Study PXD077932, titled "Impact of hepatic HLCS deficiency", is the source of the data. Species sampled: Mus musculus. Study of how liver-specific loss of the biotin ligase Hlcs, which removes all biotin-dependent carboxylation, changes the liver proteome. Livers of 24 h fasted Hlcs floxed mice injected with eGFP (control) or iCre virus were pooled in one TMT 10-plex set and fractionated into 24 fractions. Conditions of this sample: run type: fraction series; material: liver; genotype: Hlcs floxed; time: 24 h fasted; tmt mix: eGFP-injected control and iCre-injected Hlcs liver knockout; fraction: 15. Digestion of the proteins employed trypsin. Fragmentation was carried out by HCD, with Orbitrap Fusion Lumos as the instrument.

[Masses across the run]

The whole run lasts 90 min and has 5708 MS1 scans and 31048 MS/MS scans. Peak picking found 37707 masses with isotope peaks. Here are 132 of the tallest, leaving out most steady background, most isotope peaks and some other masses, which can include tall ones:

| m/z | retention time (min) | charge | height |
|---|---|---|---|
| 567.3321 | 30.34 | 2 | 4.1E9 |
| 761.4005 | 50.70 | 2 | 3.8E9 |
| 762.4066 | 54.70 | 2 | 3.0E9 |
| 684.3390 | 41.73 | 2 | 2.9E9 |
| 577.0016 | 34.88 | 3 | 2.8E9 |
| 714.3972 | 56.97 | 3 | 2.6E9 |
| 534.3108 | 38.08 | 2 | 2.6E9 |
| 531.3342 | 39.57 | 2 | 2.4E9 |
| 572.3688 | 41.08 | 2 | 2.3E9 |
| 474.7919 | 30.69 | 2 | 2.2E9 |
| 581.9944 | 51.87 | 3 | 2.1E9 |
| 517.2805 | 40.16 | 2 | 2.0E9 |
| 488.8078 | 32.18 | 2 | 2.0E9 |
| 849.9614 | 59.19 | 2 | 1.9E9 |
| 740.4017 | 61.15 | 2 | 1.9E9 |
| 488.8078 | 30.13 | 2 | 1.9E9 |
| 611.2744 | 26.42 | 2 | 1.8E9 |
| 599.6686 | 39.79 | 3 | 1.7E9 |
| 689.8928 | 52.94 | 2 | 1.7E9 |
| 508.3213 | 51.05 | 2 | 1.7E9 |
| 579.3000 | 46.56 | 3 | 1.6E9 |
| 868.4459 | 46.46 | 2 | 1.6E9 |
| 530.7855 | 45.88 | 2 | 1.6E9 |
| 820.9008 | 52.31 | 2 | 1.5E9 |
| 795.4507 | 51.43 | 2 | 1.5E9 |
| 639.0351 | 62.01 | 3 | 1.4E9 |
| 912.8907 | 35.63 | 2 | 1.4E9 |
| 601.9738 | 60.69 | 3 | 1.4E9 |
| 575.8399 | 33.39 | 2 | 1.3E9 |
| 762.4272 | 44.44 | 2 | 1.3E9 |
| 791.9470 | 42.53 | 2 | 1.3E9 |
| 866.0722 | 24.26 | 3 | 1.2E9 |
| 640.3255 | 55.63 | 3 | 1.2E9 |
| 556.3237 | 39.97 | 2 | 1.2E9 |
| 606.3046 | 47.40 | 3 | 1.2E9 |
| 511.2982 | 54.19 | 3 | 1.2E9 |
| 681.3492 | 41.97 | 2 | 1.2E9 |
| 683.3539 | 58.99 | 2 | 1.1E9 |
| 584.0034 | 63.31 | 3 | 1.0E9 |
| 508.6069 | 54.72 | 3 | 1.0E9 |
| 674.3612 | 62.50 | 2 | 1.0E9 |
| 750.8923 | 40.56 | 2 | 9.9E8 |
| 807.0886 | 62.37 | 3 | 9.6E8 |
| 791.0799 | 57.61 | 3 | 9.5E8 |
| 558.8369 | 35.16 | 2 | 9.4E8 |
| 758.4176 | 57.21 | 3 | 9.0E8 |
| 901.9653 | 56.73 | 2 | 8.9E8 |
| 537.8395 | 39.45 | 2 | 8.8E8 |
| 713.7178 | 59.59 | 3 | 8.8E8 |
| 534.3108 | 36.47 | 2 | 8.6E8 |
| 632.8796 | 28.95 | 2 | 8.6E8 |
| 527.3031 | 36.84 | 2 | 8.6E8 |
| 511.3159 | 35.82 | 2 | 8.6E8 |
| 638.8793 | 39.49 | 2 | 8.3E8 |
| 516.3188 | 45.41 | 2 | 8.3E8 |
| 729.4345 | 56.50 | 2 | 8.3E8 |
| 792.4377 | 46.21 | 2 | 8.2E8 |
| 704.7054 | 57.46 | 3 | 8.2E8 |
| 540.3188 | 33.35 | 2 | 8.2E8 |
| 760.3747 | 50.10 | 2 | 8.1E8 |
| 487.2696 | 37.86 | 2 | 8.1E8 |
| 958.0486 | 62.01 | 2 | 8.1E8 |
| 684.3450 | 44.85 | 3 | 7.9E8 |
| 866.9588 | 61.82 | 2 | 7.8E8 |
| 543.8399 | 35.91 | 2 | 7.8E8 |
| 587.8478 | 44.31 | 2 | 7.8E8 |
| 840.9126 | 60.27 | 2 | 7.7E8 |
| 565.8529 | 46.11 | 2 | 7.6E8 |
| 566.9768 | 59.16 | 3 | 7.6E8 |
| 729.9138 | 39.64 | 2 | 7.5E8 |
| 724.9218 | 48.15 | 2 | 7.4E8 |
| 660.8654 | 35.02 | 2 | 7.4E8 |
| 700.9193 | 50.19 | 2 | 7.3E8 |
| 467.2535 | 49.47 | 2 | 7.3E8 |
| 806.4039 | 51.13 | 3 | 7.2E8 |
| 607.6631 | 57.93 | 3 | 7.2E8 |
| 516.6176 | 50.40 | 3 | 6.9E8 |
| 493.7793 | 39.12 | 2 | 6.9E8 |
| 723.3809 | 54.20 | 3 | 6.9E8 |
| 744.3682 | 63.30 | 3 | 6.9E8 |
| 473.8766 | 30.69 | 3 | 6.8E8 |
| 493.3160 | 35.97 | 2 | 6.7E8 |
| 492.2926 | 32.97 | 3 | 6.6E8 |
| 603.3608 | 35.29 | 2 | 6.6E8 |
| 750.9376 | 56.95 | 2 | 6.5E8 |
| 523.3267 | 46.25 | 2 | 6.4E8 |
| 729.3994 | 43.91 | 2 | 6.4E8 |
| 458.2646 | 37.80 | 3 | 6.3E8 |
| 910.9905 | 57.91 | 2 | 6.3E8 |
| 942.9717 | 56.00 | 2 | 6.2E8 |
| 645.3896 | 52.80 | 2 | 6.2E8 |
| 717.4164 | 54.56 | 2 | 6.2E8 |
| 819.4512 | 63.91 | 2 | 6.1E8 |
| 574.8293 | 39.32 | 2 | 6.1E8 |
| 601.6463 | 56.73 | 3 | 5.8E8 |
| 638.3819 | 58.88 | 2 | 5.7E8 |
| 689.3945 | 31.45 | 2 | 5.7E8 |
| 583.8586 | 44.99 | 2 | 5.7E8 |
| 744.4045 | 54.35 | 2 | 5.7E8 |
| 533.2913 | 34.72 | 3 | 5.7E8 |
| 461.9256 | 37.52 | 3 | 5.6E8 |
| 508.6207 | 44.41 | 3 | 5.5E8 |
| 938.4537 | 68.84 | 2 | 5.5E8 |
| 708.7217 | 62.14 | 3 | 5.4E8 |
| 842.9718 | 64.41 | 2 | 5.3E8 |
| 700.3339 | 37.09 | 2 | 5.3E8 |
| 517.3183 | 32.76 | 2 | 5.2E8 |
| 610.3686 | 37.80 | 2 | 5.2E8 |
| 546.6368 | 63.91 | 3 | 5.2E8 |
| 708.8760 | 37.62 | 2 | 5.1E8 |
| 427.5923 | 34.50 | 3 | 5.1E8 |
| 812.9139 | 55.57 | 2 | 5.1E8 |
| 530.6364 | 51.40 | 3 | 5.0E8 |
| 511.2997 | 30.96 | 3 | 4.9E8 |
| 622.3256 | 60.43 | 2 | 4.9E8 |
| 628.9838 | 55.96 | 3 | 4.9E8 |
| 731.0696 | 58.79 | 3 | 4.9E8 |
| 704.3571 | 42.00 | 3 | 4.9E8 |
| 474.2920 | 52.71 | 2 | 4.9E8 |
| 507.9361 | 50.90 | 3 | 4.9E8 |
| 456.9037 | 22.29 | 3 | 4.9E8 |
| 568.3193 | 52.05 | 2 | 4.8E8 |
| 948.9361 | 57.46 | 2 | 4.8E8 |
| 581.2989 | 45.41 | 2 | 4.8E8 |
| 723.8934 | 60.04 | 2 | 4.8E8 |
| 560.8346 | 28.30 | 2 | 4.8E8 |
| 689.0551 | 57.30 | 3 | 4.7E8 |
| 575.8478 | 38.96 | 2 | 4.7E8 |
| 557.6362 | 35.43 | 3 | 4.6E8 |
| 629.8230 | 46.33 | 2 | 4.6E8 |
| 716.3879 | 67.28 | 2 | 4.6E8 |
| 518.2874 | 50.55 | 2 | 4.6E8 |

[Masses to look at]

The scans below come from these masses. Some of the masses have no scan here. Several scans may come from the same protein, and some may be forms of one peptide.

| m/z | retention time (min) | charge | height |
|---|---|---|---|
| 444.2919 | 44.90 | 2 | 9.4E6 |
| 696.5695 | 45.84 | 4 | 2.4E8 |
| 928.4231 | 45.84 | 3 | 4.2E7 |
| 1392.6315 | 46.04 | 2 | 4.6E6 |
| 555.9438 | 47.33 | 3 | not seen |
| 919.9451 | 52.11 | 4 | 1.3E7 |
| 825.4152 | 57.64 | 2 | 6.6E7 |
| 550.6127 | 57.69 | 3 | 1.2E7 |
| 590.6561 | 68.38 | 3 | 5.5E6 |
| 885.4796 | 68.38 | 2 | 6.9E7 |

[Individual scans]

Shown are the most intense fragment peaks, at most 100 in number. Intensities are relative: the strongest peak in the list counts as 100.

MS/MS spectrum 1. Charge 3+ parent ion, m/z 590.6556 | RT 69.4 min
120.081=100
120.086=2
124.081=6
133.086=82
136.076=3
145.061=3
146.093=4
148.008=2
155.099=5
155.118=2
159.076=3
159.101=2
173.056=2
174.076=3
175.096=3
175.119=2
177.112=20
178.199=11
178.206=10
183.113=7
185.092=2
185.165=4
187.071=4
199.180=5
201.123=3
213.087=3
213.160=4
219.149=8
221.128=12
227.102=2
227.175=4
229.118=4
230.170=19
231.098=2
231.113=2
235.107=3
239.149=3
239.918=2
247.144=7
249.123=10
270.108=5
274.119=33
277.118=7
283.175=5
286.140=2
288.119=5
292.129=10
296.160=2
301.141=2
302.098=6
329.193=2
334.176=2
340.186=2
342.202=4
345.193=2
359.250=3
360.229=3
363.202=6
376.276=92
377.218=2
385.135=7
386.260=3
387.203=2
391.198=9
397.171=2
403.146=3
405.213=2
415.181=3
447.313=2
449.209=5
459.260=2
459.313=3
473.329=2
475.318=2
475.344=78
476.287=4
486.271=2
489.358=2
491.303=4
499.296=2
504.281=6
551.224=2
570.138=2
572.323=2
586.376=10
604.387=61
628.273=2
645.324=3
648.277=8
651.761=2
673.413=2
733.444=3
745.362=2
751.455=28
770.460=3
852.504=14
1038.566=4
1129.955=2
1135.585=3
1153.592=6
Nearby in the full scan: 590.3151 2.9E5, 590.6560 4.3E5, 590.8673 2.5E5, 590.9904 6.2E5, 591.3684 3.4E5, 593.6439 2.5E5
Ranking:
- GSFVLLDGETFEVK(tmt)	99%
Peak assignments: 120.081 is immonium F, 145.061 is b2, 159.076 is internal-GE-CO, 173.056 is internal-DG, 185.165 is internal-VL-CO, 187.071 is internal-GE, 199.180 is internal-LL-CO, 201.123 is internal-LD-CO, 213.087 is internal-ET-H2O, 213.160 is internal-VL, 219.149 is internal-FV-CO, 221.128 is internal-TF-CO, 227.175 is internal-LL, 229.118 is internal-LD, 230.170 is intact tag, 231.098 is internal-ET, 231.113 is internal-TF-H2O, 235.107 is internal-SF, 247.144 is internal-FV, 249.123 is internal-TF, 270.108 is internal-GET-H2O, 274.119 is b3-H2O, 277.118 is internal-FE, 286.140 is internal-LDG, 288.119 is internal-GET, 292.129 is b3, 302.098 is internal-DGE, 334.176 is internal-SFV, 342.202 is internal-LLD, 359.250 is y1-NH3, 360.229 is internal-FVL, 363.202 is a4, 376.276 is y1, 391.198 is b4, 403.146 is internal-DGET, 415.181 is internal-LDGE, 475.344 is y2, 476.287 is a5, 486.271 is b5-H2O, 504.281 is b5, 586.376 is y3-H2O, 604.387 is y3, 733.444 is y4-H2O, 751.455 is y4, 852.504 is y5, 1038.566 is y7, 1135.585 is y8-H2O, 1153.592 is y8

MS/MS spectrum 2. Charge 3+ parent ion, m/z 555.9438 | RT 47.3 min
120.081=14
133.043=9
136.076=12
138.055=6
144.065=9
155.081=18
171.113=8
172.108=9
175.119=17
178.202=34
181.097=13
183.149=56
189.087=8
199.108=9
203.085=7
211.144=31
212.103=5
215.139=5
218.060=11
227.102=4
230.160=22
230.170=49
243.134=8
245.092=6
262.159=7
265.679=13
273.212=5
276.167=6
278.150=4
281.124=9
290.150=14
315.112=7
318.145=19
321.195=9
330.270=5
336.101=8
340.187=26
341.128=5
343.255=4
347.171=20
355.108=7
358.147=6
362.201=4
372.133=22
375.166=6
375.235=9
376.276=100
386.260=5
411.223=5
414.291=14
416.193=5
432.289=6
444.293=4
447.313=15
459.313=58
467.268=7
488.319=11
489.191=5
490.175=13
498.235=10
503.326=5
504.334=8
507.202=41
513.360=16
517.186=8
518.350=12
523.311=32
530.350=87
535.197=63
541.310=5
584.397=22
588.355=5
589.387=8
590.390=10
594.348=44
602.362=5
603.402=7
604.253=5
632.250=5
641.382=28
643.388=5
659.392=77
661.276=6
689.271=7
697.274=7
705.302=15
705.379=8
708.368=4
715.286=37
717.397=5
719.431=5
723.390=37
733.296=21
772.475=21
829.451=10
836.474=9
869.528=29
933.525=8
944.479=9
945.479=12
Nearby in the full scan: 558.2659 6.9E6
Ranking:
- C(cam)GPGYPTPLEAM(ox)K(tmt)	99%
Peak assignments: 133.043 is a1, 136.076 is immonium Y, 212.103 is internal-GPG, 218.060 is b2, 230.160 is y2-CH4SO++, 230.170 is intact tag, 262.159 is y2++, 315.112 is b3, 318.145 is internal-PGY, 340.187 is internal-PLE, 362.201 is y4++, 372.133 is b4, 375.166 is internal-GPGY, 376.276 is y1, 411.223 is internal-PLEA, 459.313 is y2-CH4SO, 467.268 is y6++, 507.202 is a5, 517.186 is b5-H2O, 523.311 is y2, 530.350 is y3-CH4SO, 535.197 is b5, 594.348 is y3, 604.253 is a6, 632.250 is b6, 659.392 is y4-CH4SO, 705.302 is a7, 705.379 is y4-H2O, 715.286 is b7-H2O, 723.390 is y4, 733.296 is b7, 772.475 is y5-CH4SO, 836.474 is y5, 869.528 is y6-CH4SO, 933.525 is y6

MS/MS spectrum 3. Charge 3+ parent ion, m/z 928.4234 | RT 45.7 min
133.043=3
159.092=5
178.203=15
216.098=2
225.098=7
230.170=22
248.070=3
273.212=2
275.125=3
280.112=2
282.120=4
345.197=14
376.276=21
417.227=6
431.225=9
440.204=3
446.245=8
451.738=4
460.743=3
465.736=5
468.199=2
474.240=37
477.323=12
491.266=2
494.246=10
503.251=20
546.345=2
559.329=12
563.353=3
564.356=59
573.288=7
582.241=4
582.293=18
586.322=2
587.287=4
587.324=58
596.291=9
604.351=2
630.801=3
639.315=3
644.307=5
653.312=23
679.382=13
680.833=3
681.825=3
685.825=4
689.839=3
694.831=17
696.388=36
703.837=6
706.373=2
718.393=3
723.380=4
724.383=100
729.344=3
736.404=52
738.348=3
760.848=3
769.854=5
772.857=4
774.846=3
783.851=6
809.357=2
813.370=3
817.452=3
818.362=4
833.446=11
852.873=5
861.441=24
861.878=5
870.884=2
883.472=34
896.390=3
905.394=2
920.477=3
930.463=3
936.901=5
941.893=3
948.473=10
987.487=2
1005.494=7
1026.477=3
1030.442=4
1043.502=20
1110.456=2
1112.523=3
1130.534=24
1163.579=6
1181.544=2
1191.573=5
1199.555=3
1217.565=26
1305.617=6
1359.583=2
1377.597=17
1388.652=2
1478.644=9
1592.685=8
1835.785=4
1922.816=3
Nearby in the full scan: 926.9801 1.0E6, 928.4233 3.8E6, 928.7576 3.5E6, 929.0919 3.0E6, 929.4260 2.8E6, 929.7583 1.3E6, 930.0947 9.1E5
Ranking:
- (tmt)-DELHHSGWNTC(cam)SSC(cam)FGDSTK(tmt)	99%
Peak assignments: 133.043 is immonium C(cam), 159.092 is immonium W, 216.098 is internal-NT, 225.098 is internal-HS, 230.170 is intact tag, 248.070 is internal-C(cam)S, 275.125 is internal-HH, 282.120 is internal-HSG, 345.197 is b1, 376.276 is y1, 431.225 is b5++, 446.245 is a2, 465.736 is b6-H2O++, 468.199 is internal-HSGW, 474.240 is b2, 477.323 is y2, 494.246 is b7-H2O++, 503.251 is b7++, 546.345 is y3-H2O, 559.329 is a3, 564.356 is y3, 587.287 is b8-H2O++, 587.324 is b3, 596.291 is b8++, 644.307 is b9-H2O++, 653.312 is b9++, 679.382 is y4, 694.831 is b10-H2O++, 696.388 is a4, 703.837 is b10++, 706.373 is b4-H2O, 718.393 is y5-H2O, 724.383 is b4, 736.404 is y5, 774.846 is b11-H2O++, 783.851 is b11++, 818.362 is b12-H2O++, 833.446 is a5, 861.441 is b5, 861.878 is b13-H2O++, 870.884 is b13++, 883.472 is y6, 920.477 is a6, 930.463 is b6-H2O, 941.893 is b14-H2O++, 948.473 is b6, 987.487 is b7-H2O, 1005.494 is b7, 1026.477 is y7-NH3, 1030.442 is y16++, 1043.502 is y7, 1110.456 is b17++, 1112.523 is y8-H2O, 1130.534 is y8, 1163.579 is a8, 1191.573 is b8, 1199.555 is y9-H2O, 1217.565 is y9, 1305.617 is b9, 1359.583 is y10-H2O, 1377.597 is y10, 1388.652 is b10-H2O, 1478.644 is y11, 1592.685 is y12, 1835.785 is y14, 1922.816 is y15

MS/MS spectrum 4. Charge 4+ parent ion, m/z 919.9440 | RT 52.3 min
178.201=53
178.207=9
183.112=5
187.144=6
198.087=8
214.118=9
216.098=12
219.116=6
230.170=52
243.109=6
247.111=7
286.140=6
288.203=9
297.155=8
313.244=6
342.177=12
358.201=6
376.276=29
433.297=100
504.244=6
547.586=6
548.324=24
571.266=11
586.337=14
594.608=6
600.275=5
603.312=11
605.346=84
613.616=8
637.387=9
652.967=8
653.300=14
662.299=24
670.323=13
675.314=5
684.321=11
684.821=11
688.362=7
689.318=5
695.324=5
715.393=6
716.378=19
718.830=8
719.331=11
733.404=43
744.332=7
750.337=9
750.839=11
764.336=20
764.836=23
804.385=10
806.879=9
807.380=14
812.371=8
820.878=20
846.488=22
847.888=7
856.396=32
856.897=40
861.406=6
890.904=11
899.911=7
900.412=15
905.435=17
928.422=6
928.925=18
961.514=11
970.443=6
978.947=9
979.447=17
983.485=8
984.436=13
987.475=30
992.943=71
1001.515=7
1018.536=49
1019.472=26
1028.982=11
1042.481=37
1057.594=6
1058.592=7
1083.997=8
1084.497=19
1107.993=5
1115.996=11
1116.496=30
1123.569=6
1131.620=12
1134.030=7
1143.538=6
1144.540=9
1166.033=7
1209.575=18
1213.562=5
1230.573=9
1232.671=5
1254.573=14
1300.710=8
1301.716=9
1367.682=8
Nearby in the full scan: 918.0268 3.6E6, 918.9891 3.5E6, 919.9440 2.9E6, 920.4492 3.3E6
Ranking:
- (tmt)-C(cam)NVSNTHTSHC(cam)LASGEVM(ox)VNTLGDLQGN(deam)GK(tmt) selected as M+1	90%
Peak assignments: 198.087 is internal-NT-H2O, 214.118 is internal-NV, 216.098 is internal-NT, 219.116 is internal-VM(ox)-CO, 230.170 is intact tag, 247.111 is internal-VM(ox), 286.140 is internal-GEV, 376.276 is y1, 433.297 is y2, 504.244 is b2, 547.586 is b12+++, 548.324 is y3, 571.266 is b13+++, 600.275 is b14+++, 603.312 is b3, 605.346 is y4, 662.299 is b16+++, 675.314 is b10-H2O++, 684.321 is b10++, 684.821 is b10++ isotope, 695.324 is b17+++, 716.378 is y5-NH3, 733.404 is y5, 744.332 is b18+++, 764.336 is b11++, 764.836 is b11++ isotope, 804.385 is b5, 812.371 is b12-NH3++, 820.878 is b12++, 846.488 is y6, 847.888 is b13-NH3++, 856.396 is b13++, 856.897 is b13++ isotope, 890.904 is b14-H2O++, 899.911 is b14++, 900.412 is b14++ isotope, 905.435 is b6, 928.422 is b15++, 928.925 is b15++ isotope, 961.514 is y7, 984.436 is b16-NH3++, 992.943 is b16++, 1001.515 is y8-NH3, 1018.536 is y8, 1115.996 is b18++, 1116.496 is b18++ isotope, 1131.620 is y9, 1143.538 is b8, 1144.540 is b8 isotope, 1230.573 is b9, 1232.671 is y10

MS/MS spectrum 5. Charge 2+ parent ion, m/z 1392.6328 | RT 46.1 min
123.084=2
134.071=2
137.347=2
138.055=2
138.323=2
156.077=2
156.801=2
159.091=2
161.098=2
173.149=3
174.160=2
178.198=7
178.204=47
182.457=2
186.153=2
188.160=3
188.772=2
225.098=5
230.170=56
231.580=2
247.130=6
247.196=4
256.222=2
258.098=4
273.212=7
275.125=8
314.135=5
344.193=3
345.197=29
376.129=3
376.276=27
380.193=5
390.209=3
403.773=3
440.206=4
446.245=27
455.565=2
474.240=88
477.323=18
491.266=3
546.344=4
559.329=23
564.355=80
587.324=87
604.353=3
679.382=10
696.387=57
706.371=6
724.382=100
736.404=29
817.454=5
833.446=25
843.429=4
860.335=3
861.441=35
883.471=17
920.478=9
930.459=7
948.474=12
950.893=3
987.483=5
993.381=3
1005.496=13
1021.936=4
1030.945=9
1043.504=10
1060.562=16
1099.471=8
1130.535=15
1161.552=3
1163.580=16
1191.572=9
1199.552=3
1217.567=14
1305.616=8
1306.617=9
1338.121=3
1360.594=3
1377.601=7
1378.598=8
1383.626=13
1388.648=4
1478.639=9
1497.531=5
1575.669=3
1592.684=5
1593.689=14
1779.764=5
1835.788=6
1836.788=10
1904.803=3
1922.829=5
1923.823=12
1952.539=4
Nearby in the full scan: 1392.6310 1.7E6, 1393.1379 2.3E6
Ranking:
- (tmt)-DELHHSGWNTC(cam)SSC(cam)FGDSTK(tmt) selected as M+1	99%
Peak assignments: 159.091 is immonium W, 225.098 is internal-HS, 230.170 is intact tag, 247.130 is internal-HH-CO, 275.125 is internal-HH, 345.197 is b1, 376.129 is internal-NTC(cam), 376.276 is y1, 380.193 is internal-ELH, 446.245 is a2, 474.240 is b2, 477.323 is y2, 546.344 is y3-H2O, 559.329 is a3, 564.355 is y3, 587.324 is b3, 679.382 is y4, 696.387 is a4, 706.371 is b4-H2O, 724.382 is b4, 736.404 is y5, 833.446 is a5, 843.429 is b5-H2O, 861.441 is b5, 883.471 is y6, 920.478 is a6, 930.459 is b6-H2O, 948.474 is b6, 950.893 is b14++, 987.483 is b7-H2O, 1005.496 is b7, 1021.936 is y16-NH3++, 1043.504 is y7, 1130.535 is y8, 1163.580 is a8, 1191.572 is b8, 1199.552 is y9-H2O, 1217.567 is y9, 1305.616 is b9, 1306.617 is b9 isotope, 1377.601 is y10, 1378.598 is y10 isotope, 1383.626 is precursor-NH3++, 1388.648 is b10-H2O, 1478.639 is y11, 1575.669 is y12-NH3, 1592.684 is y12, 1593.689 is y12 isotope, 1835.788 is y14, 1836.788 is y14 isotope, 1904.803 is y15-H2O, 1922.829 is y15, 1923.823 is y15 isotope

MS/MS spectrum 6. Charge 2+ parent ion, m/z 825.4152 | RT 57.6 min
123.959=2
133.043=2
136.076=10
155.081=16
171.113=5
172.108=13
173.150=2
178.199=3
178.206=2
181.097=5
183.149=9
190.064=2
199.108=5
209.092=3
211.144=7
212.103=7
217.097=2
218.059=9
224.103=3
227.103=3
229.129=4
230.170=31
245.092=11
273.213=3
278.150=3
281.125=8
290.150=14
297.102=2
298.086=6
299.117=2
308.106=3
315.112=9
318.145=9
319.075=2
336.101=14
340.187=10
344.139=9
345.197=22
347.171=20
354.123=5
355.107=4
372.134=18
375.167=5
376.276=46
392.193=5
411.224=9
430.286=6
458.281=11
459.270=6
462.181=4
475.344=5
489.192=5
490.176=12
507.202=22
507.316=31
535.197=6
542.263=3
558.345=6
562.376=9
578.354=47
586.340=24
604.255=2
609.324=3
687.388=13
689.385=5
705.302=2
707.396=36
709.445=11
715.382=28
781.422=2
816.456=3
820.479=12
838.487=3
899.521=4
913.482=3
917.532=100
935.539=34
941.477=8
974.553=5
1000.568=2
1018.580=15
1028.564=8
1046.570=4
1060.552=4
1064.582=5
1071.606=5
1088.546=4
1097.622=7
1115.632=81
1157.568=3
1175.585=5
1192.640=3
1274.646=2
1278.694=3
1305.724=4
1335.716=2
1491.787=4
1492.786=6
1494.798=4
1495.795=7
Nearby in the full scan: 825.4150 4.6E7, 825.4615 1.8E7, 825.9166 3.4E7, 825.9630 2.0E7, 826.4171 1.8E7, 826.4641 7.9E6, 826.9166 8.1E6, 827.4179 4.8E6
Compared with scan 2, this peptide measures about 15.99 Da lighter. Recurring here: scan 2's b2, b3, b4, b5 and y1. Moved by the same mass: scan 2's y2 to 507.316, y3 to 578.354, y4 to 707.396, y5 to 820.479, y6 to 917.532.
Ranking:
- C(cam)GPGYPTPLEAMK(tmt)	99%
Peak assignments: 133.043 is a1, 136.076 is immonium Y, 155.081 is internal-GP, 171.113 is internal-PT-CO, 181.097 is internal-PT-H2O, 183.149 is internal-PL-CO, 190.064 is a2, 199.108 is internal-PT, 211.144 is internal-PL, 212.103 is internal-GPG, 218.059 is b2, 230.170 is intact tag, 297.102 is b3-H2O, 315.112 is b3, 318.145 is internal-PGY, 340.187 is internal-PLE, 344.139 is a4, 354.123 is b4-H2O, 372.134 is b4, 375.167 is internal-GPGY, 376.276 is y1, 411.224 is internal-PLEA, 459.270 is y6++, 507.202 is a5, 507.316 is y2, 535.197 is b5, 542.263 is internal-PLEAM, 578.354 is y3, 609.324 is internal-PTPLEA, 689.385 is y4-H2O, 707.396 is y4, 820.479 is y5, 899.521 is y6-H2O, 917.532 is y6, 1000.568 is y7-H2O, 1018.580 is y7, 1097.622 is y8-H2O, 1115.632 is y8, 1278.694 is y9, 1335.716 is y10

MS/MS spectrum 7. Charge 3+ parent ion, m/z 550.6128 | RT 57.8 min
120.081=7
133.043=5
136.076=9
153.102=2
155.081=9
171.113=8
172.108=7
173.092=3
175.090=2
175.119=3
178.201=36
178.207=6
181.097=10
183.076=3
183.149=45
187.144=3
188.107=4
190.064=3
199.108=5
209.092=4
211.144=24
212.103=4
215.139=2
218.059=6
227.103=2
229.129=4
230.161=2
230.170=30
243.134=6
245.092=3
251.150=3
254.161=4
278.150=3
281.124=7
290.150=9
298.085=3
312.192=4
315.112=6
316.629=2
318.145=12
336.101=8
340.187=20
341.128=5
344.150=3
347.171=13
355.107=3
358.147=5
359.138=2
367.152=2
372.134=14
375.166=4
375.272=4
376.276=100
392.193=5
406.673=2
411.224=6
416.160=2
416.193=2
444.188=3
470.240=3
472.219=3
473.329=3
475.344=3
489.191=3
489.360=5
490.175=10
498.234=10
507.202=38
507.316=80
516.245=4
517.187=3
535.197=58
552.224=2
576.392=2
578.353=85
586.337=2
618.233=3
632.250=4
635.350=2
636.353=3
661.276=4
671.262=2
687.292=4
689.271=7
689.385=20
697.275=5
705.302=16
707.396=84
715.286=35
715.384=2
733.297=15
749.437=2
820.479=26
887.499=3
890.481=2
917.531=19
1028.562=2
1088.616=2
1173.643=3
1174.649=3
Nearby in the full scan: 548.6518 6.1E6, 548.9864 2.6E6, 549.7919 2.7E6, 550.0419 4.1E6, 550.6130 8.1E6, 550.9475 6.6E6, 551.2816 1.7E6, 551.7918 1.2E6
Same neutral mass as scan 6, at another charge and at about the same time. Shared peaks include that scan's b4, b5, y1, y2, y3, y4, y5 and y6.
Ranking:
- C(cam)GPGYPTPLEAMK(tmt)	99%
Peak assignments: 133.043 is a1, 136.076 is immonium Y, 155.081 is internal-GP, 171.113 is internal-PT-CO, 181.097 is internal-PT-H2O, 183.149 is internal-PL-CO, 190.064 is a2, 199.108 is internal-PT, 211.144 is internal-PL, 212.103 is internal-GPG, 215.139 is internal-LE-CO, 218.059 is b2, 230.170 is intact tag, 243.134 is internal-LE, 254.161 is y2++, 312.192 is internal-TPL, 315.112 is b3, 318.145 is internal-PGY, 340.187 is internal-PLE, 372.134 is b4, 375.166 is internal-GPGY, 376.276 is y1, 411.224 is internal-PLEA, 507.202 is a5, 507.316 is y2, 516.245 is internal-PGYPT, 517.187 is b5-H2O, 535.197 is b5, 578.353 is y3, 632.250 is b6, 689.385 is y4-H2O, 705.302 is a7, 707.396 is y4, 715.286 is b7-H2O, 733.297 is b7, 820.479 is y5, 917.531 is y6

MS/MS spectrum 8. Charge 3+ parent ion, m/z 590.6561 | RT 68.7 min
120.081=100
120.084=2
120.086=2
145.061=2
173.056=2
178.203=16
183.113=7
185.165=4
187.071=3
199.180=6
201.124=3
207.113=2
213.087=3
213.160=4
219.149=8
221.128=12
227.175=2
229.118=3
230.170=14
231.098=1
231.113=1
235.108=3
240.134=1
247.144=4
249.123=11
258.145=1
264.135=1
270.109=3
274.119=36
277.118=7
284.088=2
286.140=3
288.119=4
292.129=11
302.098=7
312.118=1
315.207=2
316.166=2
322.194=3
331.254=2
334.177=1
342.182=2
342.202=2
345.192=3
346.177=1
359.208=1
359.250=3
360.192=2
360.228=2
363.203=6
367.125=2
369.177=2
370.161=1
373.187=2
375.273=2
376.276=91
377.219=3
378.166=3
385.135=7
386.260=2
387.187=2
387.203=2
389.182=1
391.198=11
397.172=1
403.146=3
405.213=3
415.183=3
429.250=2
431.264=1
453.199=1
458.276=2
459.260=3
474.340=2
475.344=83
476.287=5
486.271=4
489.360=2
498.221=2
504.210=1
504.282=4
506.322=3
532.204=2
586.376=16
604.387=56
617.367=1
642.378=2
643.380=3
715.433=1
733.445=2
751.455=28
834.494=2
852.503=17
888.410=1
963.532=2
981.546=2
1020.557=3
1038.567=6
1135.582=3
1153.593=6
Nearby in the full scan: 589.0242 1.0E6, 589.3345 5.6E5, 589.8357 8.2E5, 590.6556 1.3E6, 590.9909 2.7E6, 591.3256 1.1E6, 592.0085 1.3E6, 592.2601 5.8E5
Same precursor as scan 1. Recurring here: scan 1's b5, y1, y2, y3, y4, y5, y7 and y8.
Ranking:
- GSFVLLDGETFEVK(tmt)	99%
Peak assignments: 120.081 is immonium F, 145.061 is b2, 173.056 is internal-DG, 185.165 is internal-VL-CO, 187.071 is internal-GE, 199.180 is internal-LL-CO, 201.124 is internal-LD-CO, 207.113 is internal-SF-CO, 213.087 is internal-ET-H2O, 213.160 is internal-VL, 219.149 is internal-FV-CO, 221.128 is internal-TF-CO, 227.175 is internal-LL, 229.118 is internal-LD, 230.170 is intact tag, 231.098 is internal-ET, 231.113 is internal-TF-H2O, 235.108 is internal-SF, 247.144 is internal-FV, 249.123 is internal-TF, 264.135 is a3, 270.109 is internal-GET-H2O, 274.119 is b3-H2O, 277.118 is internal-FE, 284.088 is internal-DGE-H2O, 286.140 is internal-LDG, 288.119 is internal-GET, 292.129 is b3, 302.098 is internal-DGE, 316.166 is internal-SFV-H2O, 334.177 is internal-SFV, 342.202 is internal-LLD, 359.250 is y1-NH3, 360.228 is internal-FVL, 363.203 is a4, 373.187 is b4-H2O, 376.276 is y1, 378.166 is internal-ETF, 391.198 is b4, 403.146 is internal-DGET, 415.183 is internal-LDGE, 475.344 is y2, 476.287 is a5, 486.271 is b5-H2O, 504.282 is b5, 586.376 is y3-H2O, 604.387 is y3, 617.367 is b6, 733.445 is y4-H2O, 751.455 is y4, 834.494 is y5-H2O, 852.503 is y5, 963.532 is y6-H2O, 981.546 is y6, 1020.557 is y7-H2O, 1038.567 is y7, 1135.582 is y8-H2O, 1153.593 is y8

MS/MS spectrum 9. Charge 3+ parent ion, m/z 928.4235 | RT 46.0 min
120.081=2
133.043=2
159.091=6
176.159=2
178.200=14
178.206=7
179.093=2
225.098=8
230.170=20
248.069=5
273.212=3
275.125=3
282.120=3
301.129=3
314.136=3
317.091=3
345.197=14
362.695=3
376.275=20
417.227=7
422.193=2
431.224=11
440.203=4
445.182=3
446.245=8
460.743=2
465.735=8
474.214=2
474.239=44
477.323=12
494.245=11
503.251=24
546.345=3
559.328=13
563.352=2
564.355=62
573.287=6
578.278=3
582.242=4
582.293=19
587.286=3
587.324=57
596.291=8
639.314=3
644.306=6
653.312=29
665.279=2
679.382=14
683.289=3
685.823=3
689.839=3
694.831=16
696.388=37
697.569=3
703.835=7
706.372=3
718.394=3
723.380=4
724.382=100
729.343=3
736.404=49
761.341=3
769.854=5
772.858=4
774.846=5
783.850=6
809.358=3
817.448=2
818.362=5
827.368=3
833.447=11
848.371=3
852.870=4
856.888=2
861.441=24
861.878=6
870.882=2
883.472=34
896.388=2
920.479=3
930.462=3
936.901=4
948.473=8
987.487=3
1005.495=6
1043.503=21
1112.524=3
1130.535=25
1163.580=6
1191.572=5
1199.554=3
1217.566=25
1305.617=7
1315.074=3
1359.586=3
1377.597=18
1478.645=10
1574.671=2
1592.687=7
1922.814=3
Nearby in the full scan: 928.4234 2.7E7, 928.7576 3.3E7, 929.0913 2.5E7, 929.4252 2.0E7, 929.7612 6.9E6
The same precursor as scan 3 and at about the same time. The peaks in common include that scan's y6, y7, y8, y9, y10, y11, y12 and y15.
Ranking:
- (tmt)-DELHHSGWNTC(cam)SSC(cam)FGDSTK(tmt)	99%
Peak assignments: 120.081 is immonium F, 133.043 is immonium C(cam), 159.091 is immonium W, 225.098 is internal-HS, 230.170 is intact tag, 248.069 is internal-C(cam)S, 275.125 is internal-HH, 282.120 is internal-HSG, 301.129 is internal-WN, 345.197 is b1, 362.695 is b4++, 376.275 is y1, 431.224 is b5++, 445.182 is internal-SGWN, 446.245 is a2, 465.735 is b6-H2O++, 474.239 is b2, 477.323 is y2, 494.245 is b7-H2O++, 503.251 is b7++, 546.345 is y3-H2O, 559.328 is a3, 564.355 is y3, 587.286 is b8-H2O++, 587.324 is b3, 596.291 is b8++, 644.306 is b9-H2O++, 653.312 is b9++, 679.382 is y4, 694.831 is b10-H2O++, 696.388 is a4, 703.835 is b10++, 706.372 is b4-H2O, 718.394 is y5-H2O, 724.382 is b4, 736.404 is y5, 774.846 is b11-H2O++, 783.850 is b11++, 818.362 is b12-H2O++, 827.368 is b12++, 833.447 is a5, 861.441 is b5, 861.878 is b13-H2O++, 870.882 is b13++, 883.472 is y6, 920.479 is a6, 930.462 is b6-H2O, 948.473 is b6, 987.487 is b7-H2O, 1005.495 is b7, 1043.503 is y7, 1112.524 is y8-H2O, 1130.535 is y8, 1163.580 is a8, 1191.572 is b8, 1199.554 is y9-H2O, 1217.566 is y9, 1305.617 is b9, 1359.586 is y10-H2O, 1377.597 is y10, 1478.645 is y11, 1574.671 is y12-H2O, 1592.687 is y12, 1922.814 is y15

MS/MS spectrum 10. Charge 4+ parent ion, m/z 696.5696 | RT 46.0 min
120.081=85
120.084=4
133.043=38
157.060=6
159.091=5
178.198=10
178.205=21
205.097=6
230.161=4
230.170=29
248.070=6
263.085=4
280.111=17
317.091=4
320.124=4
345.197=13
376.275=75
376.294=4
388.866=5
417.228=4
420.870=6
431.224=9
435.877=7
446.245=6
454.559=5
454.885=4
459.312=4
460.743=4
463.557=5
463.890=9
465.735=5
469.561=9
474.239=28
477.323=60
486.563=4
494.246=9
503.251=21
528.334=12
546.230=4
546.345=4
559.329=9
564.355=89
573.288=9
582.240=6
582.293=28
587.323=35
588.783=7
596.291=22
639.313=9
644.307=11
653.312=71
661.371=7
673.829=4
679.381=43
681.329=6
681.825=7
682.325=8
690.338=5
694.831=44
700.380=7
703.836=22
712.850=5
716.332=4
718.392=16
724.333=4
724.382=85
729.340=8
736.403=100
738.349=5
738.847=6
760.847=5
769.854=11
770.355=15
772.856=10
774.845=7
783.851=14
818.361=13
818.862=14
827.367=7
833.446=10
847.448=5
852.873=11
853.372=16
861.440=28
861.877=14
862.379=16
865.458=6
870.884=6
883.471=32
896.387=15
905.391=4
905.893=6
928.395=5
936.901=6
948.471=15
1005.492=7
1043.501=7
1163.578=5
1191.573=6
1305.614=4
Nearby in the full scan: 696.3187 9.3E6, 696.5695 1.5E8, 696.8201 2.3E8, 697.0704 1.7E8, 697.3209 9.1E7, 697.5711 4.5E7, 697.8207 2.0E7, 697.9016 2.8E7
Same neutral mass as scan 9, in a different charge state and at about the same time. The peaks in common include that scan's b13++, y1, y2, y3, y4, y5, y6 and y7.
Ranking:
- (tmt)-DELHHSGWNTC(cam)SSC(cam)FGDSTK(tmt)	99%
Peak assignments: 120.081 is immonium F, 133.043 is immonium C(cam), 159.091 is immonium W, 205.097 is internal-FG, 230.161 is y2-H2O++, 230.170 is intact tag, 248.070 is internal-C(cam)S, 320.124 is internal-FGD, 345.197 is b1, 376.275 is y1, 431.224 is b5++, 435.877 is b9+++, 446.245 is a2, 459.312 is y2-H2O, 465.735 is b6-H2O++, 469.561 is b10+++, 474.239 is b2, 477.323 is y2, 494.246 is b7-H2O++, 503.251 is b7++, 546.345 is y3-H2O, 559.329 is a3, 564.355 is y3, 587.323 is b3, 596.291 is b8++, 644.307 is b9-H2O++, 653.312 is b9++, 661.371 is y4-H2O, 679.381 is y4, 694.831 is b10-H2O++, 703.836 is b10++, 718.392 is y5-H2O, 724.382 is b4, 736.403 is y5, 774.845 is b11-H2O++, 783.851 is b11++, 818.361 is b12-H2O++, 818.862 is b12-H2O++ isotope, 827.367 is b12++, 833.446 is a5, 861.440 is b5, 861.877 is b13-H2O++, 862.379 is b13-H2O++ isotope, 865.458 is y6-H2O, 870.884 is b13++, 883.471 is y6, 948.471 is b6, 1005.492 is b7, 1043.501 is y7, 1163.578 is a8, 1191.573 is b8, 1305.614 is b9

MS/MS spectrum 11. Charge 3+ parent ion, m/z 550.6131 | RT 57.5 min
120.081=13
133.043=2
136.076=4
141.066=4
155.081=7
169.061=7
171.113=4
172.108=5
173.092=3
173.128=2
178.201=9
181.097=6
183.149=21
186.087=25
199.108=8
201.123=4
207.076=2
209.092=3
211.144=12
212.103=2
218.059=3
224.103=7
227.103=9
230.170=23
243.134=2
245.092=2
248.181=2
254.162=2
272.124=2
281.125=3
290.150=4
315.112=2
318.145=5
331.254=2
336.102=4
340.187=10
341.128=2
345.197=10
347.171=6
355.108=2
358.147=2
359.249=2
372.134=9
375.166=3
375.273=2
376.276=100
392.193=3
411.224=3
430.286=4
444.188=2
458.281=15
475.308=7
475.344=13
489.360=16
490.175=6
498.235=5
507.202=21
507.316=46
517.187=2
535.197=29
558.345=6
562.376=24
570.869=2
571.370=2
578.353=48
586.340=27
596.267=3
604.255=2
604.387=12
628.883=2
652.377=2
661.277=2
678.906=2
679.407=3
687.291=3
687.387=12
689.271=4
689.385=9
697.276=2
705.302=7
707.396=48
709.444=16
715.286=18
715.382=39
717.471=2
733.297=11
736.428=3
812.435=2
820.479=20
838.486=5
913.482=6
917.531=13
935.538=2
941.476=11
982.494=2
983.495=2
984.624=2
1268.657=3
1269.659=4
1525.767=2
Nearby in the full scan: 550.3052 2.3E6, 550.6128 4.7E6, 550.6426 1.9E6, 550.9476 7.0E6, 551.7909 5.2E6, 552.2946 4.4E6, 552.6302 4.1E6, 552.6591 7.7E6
The same precursor as scan 7 and at about the same time. The peaks in common include that scan's b7, y1, y2, y2++, y3, y4, y5 and y6.
Ranking:
- C(cam)GPGYPTPLEAMK(tmt)	99%
Peak assignments: 133.043 is a1, 136.076 is immonium Y, 155.081 is internal-GP, 171.113 is internal-PT-CO, 181.097 is internal-PT-H2O, 183.149 is internal-PL-CO, 199.108 is internal-PT, 211.144 is internal-PL, 212.103 is internal-GPG, 218.059 is b2, 230.170 is intact tag, 243.134 is internal-LE, 254.162 is y2++, 315.112 is b3, 318.145 is internal-PGY, 340.187 is internal-PLE, 345.197 is y4-H2O++, 359.249 is y1-NH3, 372.134 is b4, 375.166 is internal-GPGY, 376.276 is y1, 411.224 is internal-PLEA, 507.202 is a5, 507.316 is y2, 517.187 is b5-H2O, 535.197 is b5, 578.353 is y3, 689.385 is y4-H2O, 705.302 is a7, 707.396 is y4, 715.286 is b7-H2O, 733.297 is b7, 820.479 is y5, 917.531 is y6

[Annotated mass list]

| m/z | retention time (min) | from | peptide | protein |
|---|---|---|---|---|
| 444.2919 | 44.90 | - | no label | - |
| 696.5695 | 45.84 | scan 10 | (tmt)-DELHHSGWNTC(cam)SSC(cam)FGDSTK(tmt) | Selenbp2 (or a close relative) |
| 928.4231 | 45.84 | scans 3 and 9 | (tmt)-DELHHSGWNTC(cam)SSC(cam)FGDSTK(tmt) | Selenbp2 (or a close relative) |
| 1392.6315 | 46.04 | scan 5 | (tmt)-DELHHSGWNTC(cam)SSC(cam)FGDSTK(tmt) selected as M+1 | Selenbp2 (or a close relative) |
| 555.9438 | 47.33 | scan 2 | C(cam)GPGYPTPLEAM(ox)K(tmt) | Selenbp2 |
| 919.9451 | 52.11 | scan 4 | (tmt)-C(cam)NVSNTHTSHC(cam)LASGEVM(ox)VNTLGDLQGN(deam)GK(tmt) selected as M+1 | Selenbp2 |
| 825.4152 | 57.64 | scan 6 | C(cam)GPGYPTPLEAMK(tmt) | Selenbp2 |
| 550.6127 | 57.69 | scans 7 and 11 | C(cam)GPGYPTPLEAMK(tmt) | Selenbp2 |
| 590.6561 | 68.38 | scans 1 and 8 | GSFVLLDGETFEVK(tmt) | Selenbp2 (or a close relative) |
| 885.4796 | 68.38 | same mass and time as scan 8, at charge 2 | GSFVLLDGETFEVK(tmt) | Selenbp2 (or a close relative) |

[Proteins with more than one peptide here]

- Scans 1, 2, 3, 4, 5, 6, 7, 8, 9, 10 and 11: 4 peptides of Selenium-binding protein 2 (Selenbp2, Q63836). These scans cover residues 8-20, 70-89 and 131-174 of its 472 residues. 2 of the peptides could also come from a close relative.